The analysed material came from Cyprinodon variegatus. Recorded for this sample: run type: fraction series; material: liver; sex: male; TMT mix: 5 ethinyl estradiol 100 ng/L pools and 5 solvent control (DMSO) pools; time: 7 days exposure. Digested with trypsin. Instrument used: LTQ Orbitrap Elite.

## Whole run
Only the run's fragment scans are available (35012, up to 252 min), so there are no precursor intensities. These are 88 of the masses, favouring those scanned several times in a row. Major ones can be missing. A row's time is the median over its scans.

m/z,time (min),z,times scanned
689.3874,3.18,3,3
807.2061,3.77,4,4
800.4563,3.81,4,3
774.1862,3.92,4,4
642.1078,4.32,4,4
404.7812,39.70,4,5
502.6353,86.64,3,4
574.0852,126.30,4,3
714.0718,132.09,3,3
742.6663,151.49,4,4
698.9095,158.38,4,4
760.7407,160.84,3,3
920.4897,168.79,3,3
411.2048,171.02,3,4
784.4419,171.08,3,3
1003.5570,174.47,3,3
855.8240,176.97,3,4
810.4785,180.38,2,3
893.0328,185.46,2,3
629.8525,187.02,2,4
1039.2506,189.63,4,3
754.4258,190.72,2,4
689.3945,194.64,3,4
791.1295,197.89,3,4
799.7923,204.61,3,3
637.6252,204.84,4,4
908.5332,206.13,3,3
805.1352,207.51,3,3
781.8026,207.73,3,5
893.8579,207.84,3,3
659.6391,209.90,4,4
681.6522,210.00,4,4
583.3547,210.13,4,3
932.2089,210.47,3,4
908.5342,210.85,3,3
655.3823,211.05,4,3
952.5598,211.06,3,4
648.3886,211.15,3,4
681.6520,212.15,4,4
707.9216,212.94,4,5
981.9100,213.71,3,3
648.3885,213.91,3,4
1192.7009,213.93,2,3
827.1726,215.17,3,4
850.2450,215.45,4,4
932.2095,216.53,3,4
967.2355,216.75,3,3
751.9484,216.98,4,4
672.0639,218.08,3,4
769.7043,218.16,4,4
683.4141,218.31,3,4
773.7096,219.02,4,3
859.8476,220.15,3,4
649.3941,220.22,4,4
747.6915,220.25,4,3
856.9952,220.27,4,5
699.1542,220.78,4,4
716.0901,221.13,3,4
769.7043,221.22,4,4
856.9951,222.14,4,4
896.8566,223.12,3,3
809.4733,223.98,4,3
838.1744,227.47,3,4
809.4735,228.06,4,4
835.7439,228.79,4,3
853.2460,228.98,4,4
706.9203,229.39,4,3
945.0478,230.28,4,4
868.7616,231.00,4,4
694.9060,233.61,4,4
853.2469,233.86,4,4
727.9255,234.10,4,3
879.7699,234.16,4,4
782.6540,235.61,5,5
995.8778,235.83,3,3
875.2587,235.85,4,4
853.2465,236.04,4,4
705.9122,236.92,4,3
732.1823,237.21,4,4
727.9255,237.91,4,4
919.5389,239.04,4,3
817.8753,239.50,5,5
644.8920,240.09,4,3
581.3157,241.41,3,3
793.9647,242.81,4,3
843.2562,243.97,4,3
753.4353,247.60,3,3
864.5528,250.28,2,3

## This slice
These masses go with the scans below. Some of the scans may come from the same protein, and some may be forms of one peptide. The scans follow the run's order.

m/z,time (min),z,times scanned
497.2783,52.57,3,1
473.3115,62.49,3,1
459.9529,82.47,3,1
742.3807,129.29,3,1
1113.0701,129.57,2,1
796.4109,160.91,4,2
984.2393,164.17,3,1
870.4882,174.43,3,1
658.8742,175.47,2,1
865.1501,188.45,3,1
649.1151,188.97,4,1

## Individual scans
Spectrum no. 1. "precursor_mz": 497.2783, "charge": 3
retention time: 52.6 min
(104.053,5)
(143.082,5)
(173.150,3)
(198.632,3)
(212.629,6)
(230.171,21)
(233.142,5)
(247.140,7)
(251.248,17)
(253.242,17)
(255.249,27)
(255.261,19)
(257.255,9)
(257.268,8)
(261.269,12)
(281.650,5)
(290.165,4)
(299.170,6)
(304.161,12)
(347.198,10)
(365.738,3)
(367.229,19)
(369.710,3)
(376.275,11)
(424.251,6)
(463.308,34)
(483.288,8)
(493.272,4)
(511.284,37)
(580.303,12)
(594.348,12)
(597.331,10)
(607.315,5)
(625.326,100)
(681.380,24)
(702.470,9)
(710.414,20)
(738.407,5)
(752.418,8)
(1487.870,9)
Sequences that fit:
1) [TMT6plex]-HGSNIASMSK[TMT6plex] - almost certain
Peak annotations:
ion	m/z
y(1)	376.275
y(2)	463.308
y(3)	594.348
y(4)	681.380
y(5)	752.418
b(1)	367.229
b(2)	424.251
b(2)^2+	212.629
b(3)	511.284
b(4)	625.326
b(5)	738.407
b(5)^2+	369.710
b(3)-H2O	493.272
b(3)-H2O^2+	247.140
b(4)-H2O	607.315
b(4)-H2O^2+	304.161
a(3)	483.288
a(4)	597.331
a(5)	710.414
internal NIA	299.170
imm(M)	104.053
whole tag	230.171

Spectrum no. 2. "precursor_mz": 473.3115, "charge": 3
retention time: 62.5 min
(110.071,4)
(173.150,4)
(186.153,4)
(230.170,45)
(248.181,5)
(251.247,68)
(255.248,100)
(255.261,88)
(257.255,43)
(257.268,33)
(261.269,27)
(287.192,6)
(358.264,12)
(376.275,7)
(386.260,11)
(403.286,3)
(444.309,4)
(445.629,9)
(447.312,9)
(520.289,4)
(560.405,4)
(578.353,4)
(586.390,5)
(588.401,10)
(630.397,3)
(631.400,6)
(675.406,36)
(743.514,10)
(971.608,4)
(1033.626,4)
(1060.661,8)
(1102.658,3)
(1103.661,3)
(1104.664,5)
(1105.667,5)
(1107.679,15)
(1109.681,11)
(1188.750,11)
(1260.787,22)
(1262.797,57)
Sequences that fit:
1) [TMT6plex]-GVK[TMT6plex]PMAK[TMT6plex] - highly likely
Peak annotations:
ion	m/z
y(1)	376.275
y(2)	447.312
y(3)	578.353
y(4)	675.406
b(1)	287.192
b(2)	386.260
b(3)	743.514
b(5)	971.608
a(2)	358.264
whole tag	230.170

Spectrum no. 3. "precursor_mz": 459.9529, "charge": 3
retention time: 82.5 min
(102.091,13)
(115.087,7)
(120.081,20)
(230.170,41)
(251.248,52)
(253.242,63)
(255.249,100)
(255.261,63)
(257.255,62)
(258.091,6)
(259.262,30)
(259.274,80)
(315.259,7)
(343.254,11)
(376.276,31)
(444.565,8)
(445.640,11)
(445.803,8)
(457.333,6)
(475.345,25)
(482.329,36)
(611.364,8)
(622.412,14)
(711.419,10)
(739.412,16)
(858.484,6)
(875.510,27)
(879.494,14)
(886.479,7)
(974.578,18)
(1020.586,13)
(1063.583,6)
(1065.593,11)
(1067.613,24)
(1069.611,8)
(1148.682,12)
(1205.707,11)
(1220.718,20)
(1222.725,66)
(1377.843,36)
Sequences that fit:
1) [TMT6plex]-LRPC[Carbamidomethyl]FVK[TMT6plex] - almost certain
Peak annotations:
ion	m/z
y(1)	376.276
y(2)	475.345
y(3)	622.412
y(5)	879.494
b(1)	343.254
y(2)-H2O	457.333
b(2)-NH3	482.329
b(4)-NH3	739.412
b(5)-NH3	886.479
a(1)	315.259
p	1377.843
imm(F)	120.081
whole tag	230.170

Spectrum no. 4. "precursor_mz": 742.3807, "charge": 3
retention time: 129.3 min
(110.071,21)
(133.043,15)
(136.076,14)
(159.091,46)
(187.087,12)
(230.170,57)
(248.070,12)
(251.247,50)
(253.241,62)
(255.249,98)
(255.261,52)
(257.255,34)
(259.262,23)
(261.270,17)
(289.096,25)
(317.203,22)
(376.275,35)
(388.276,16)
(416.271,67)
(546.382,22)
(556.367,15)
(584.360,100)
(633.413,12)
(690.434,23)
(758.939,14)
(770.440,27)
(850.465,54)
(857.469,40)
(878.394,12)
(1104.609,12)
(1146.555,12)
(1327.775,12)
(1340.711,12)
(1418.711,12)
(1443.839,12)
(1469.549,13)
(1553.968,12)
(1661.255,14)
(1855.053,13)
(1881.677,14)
Sequences that fit:
1) [TMT6plex]-SVPAWSC[Carbamidomethyl]QMVC[Carbamidomethyl]GSGLK[TMT6plex] - almost certain
Peak annotations:
ion	m/z
y(1)	376.275
y(3)	546.382
y(4)	633.413
y(5)	690.434
y(6)	850.465
b(1)	317.203
b(2)	416.271
b(4)	584.360
b(5)	770.440
b(6)	857.469
a(2)	388.276
a(4)	556.367
internal SC[Carbamidomethyl]	248.070
internal C[Carbamidomethyl]Q	289.096
imm(C(cam))	133.043
imm(W)	159.091
whole tag	230.170

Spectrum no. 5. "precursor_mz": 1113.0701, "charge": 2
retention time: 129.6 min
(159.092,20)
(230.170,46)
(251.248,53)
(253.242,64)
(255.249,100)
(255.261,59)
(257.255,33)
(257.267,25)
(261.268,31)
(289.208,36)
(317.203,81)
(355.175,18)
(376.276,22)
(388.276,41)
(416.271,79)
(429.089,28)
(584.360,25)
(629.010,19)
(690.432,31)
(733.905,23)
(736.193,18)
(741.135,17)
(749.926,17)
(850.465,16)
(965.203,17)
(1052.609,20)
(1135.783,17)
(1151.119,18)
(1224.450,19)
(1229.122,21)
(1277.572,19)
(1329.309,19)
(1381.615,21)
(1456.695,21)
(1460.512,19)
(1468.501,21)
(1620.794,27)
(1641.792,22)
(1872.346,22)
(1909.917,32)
The same neutral mass as scan 4, at another charge and at about the same time. The peaks in common include scan 4's b(1), b(2), b(4), y(1), y(5) and y(6).
Sequences that fit:
1) [TMT6plex]-SVPAWSC[Carbamidomethyl]QMVC[Carbamidomethyl]GSGLK[TMT6plex] - highly likely
Peak annotations:
ion	m/z
y(1)	376.276
y(5)	690.432
y(6)	850.465
b(1)	317.203
b(2)	416.271
b(4)	584.360
a(1)	289.208
a(2)	388.276
internal PAW	355.175
imm(W)	159.092
whole tag	230.170

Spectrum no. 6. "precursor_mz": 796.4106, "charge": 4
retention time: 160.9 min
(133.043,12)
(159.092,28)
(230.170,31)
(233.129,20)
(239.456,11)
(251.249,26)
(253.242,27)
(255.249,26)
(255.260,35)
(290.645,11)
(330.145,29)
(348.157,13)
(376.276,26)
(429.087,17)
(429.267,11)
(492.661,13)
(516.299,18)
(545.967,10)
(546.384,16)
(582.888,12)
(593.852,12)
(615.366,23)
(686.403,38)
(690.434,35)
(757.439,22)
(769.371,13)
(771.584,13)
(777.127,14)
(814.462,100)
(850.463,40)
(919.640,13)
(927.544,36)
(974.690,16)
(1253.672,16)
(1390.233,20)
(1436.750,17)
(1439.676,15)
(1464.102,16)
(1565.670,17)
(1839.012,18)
Against scan 5, this peptide measures about 957.49 Da heavier. Shared peaks include that scan's y(1), y(5) and y(6).
Sequences that fit:
1) [TMT6plex]-QASVAAGIPYSVPAWSC[Carbamidomethyl]QMVC[Carbamidomethyl]GSGLK[TMT6plex] - highly likely
Peak annotations:
ion	m/z
y(1)	376.276
y(3)	546.384
y(5)	690.434
y(6)	850.463
b(2)	429.267
b(3)	516.299
b(4)	615.366
b(5)	686.403
b(6)	757.439
b(7)	814.462
b(8)	927.544
internal PYS-H2O	330.145
internal PYS	348.157
imm(C(cam))	133.043
imm(W)	159.092
whole tag	230.170

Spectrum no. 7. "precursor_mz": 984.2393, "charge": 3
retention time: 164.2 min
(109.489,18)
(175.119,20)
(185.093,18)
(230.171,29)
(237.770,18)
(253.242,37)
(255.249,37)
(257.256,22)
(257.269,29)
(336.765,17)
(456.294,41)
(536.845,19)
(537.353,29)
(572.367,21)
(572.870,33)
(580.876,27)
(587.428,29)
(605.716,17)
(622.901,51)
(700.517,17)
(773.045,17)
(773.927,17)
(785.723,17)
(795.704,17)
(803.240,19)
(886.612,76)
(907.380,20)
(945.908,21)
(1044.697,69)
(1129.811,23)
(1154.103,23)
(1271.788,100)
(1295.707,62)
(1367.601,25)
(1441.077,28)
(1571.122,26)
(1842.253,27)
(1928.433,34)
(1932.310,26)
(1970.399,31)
Sequences that fit:
1) [TMT6plex]-K[TMT6plex]IVSWAQVGLDPSVMGTGPIPAIR - highly likely
Peak annotations:
ion	m/z
y(1)	175.119
y(4)	456.294
y(13)	1295.707
b(1)	587.428
b(2)	700.517
b(4)	886.612
b(5)^2+	536.845
b(6)^2+	572.367
b(7)	1271.788
whole tag	230.171

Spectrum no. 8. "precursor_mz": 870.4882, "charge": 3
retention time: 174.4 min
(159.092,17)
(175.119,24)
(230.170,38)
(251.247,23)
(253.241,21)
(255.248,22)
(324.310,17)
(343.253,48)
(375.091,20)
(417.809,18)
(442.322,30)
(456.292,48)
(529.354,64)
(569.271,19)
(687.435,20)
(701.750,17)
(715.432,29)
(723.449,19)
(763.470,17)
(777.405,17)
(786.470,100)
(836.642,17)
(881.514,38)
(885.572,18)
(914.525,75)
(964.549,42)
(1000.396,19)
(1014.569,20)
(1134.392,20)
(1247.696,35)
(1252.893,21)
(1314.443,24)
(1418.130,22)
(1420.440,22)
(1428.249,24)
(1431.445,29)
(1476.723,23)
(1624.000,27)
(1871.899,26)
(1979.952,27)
Sequences that fit:
1) [TMT6plex]-IVSWAQVGLDPSVM[Oxidation]GTGPIPAIR - highly likely
Peak annotations:
ion	m/z
y(1)	175.119
y(4)	456.292
y(7)	723.449
y(9)	881.514
b(1)	343.253
b(2)	442.322
b(3)	529.354
b(4)	715.432
b(5)	786.470
b(6)	914.525
y(10)-CH4SO	964.549
a(4)	687.435
imm(W)	159.092
whole tag	230.170

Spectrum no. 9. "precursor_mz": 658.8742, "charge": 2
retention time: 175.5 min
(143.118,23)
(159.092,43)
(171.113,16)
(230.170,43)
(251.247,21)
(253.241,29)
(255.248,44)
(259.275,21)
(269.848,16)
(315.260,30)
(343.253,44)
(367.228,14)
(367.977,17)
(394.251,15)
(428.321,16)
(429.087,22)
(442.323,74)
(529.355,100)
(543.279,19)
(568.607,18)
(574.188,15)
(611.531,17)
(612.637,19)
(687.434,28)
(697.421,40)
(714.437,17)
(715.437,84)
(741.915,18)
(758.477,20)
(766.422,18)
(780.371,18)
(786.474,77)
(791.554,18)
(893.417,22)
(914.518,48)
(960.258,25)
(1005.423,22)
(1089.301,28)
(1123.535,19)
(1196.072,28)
Relative to scan 8, the neutral mass is about 1292.71 Da lighter. Recurring here: scan 8's b(1), b(2), b(3), b(4), b(5) and b(6).
Sequences that fit:
1) [TMT6plex]-IVSWAQVGLD - almost certain
Peak annotations:
ion	m/z
b(1)	343.253
b(2)	442.323
b(3)	529.355
b(4)	715.437
b(5)	786.474
b(6)	914.518
b(4)-H2O	697.421
a(1)	315.260
a(5)	758.477
internal GL-CO	143.118
internal GL	171.113
imm(W)	159.092
whole tag	230.170

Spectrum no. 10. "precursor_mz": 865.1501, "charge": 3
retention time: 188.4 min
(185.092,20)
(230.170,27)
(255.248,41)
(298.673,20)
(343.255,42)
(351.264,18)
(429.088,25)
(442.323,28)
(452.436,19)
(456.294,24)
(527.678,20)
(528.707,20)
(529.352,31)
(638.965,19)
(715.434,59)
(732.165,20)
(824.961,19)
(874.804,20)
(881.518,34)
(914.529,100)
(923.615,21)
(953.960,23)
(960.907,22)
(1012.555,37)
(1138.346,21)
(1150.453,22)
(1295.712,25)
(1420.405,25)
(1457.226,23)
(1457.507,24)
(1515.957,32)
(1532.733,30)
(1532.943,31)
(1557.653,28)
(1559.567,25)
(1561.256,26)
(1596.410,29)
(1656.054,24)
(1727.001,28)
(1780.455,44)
Compared with scan 8, this peptide measures about 16.01 Da lighter. Recurring here: that scan's b(1), b(2), b(3), b(4), b(6), y(4) and y(9).
Sequences that fit:
1) [TMT6plex]-IVSWAQVGLDPSVMGTGPIPAIR - highly likely
Peak annotations:
ion	m/z
y(4)	456.294
y(9)	881.518
y(10)	1012.555
y(13)	1295.712
b(1)	343.255
b(2)	442.323
b(3)	529.352
b(4)	715.434
b(6)	914.529
whole tag	230.170

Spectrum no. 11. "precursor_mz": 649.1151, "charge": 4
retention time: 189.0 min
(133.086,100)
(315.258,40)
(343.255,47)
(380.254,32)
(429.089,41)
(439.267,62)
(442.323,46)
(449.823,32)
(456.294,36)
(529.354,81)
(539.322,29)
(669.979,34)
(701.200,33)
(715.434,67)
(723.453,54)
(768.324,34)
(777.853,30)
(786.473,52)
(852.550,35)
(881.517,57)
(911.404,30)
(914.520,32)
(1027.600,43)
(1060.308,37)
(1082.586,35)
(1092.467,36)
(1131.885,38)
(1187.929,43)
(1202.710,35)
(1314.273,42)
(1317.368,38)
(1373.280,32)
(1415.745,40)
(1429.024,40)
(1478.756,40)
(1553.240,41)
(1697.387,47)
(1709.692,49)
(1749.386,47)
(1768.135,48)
The same neutral mass as scan 10, at another charge. Shared peaks include that scan's b(1), b(2), b(3), b(4), y(4) and y(9).
Sequences that fit:
1) [TMT6plex]-IVSWAQVGLDPSVMGTGPIPAIR - highly likely
Peak annotations:
ion	m/z
y(4)	456.294
y(7)	723.453
y(9)	881.517
b(1)	343.255
b(2)	442.323
b(3)	529.354
b(4)	715.434
b(5)	786.473
y(4)-NH3	439.267
a(1)	315.258

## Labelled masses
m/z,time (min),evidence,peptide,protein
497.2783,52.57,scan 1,[TMT6plex]-HGSNIASMSK[TMT6plex],Acetyl-CoA acetyltransferase 2 (A0A3Q2DLV3)
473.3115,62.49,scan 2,[TMT6plex]-GVK[TMT6plex]PMAK[TMT6plex],Acetyl-CoA acetyltransferase 2 (A0A3Q2DLV3)
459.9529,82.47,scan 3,[TMT6plex]-LRPC[Carbamidomethyl]FVK[TMT6plex],Acetyl-CoA acetyltransferase 2 (A0A3Q2DLV3)
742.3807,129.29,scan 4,[TMT6plex]-SVPAWSC[Carbamidomethyl]QMVC[Carbamidomethyl]GSGLK[TMT6plex],Acetyl-CoA acetyltransferase 2 (A0A3Q2DLV3)
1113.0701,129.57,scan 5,[TMT6plex]-SVPAWSC[Carbamidomethyl]QMVC[Carbamidomethyl]GSGLK[TMT6plex],Acetyl-CoA acetyltransferase 2 (A0A3Q2DLV3)
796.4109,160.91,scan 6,[TMT6plex]-QASVAAGIPYSVPAWSC[Carbamidomethyl]QMVC[Carbamidomethyl]GSGLK[TMT6plex],Acetyl-CoA acetyltransferase 2 (A0A3Q2DLV3)
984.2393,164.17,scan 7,[TMT6plex]-K[TMT6plex]IVSWAQVGLDPSVMGTGPIPAIR,Acetyl-CoA acetyltransferase 2 (A0A3Q2DLV3)
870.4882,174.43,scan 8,[TMT6plex]-IVSWAQVGLDPSVM[Oxidation]GTGPIPAIR,Acetyl-CoA acetyltransferase 2 (A0A3Q2DLV3)
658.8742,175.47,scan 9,[TMT6plex]-IVSWAQVGLD,Acetyl-CoA acetyltransferase 2 (A0A3Q2DLV3)
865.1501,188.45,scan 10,[TMT6plex]-IVSWAQVGLDPSVMGTGPIPAIR,Acetyl-CoA acetyltransferase 2 (A0A3Q2DLV3)
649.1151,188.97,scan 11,[TMT6plex]-IVSWAQVGLDPSVMGTGPIPAIR,Acetyl-CoA acetyltransferase 2 (A0A3Q2DLV3)

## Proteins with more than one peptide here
- Scans 1, 2, 3, 4, 5, 6, 7, 8, 9, 10 and 11: 8 peptides of Acetyl-CoA acetyltransferase 2 (A0A3Q2DLV3). These scans cover residues 70-95, 222-238 and 271-300 of its 438 residues.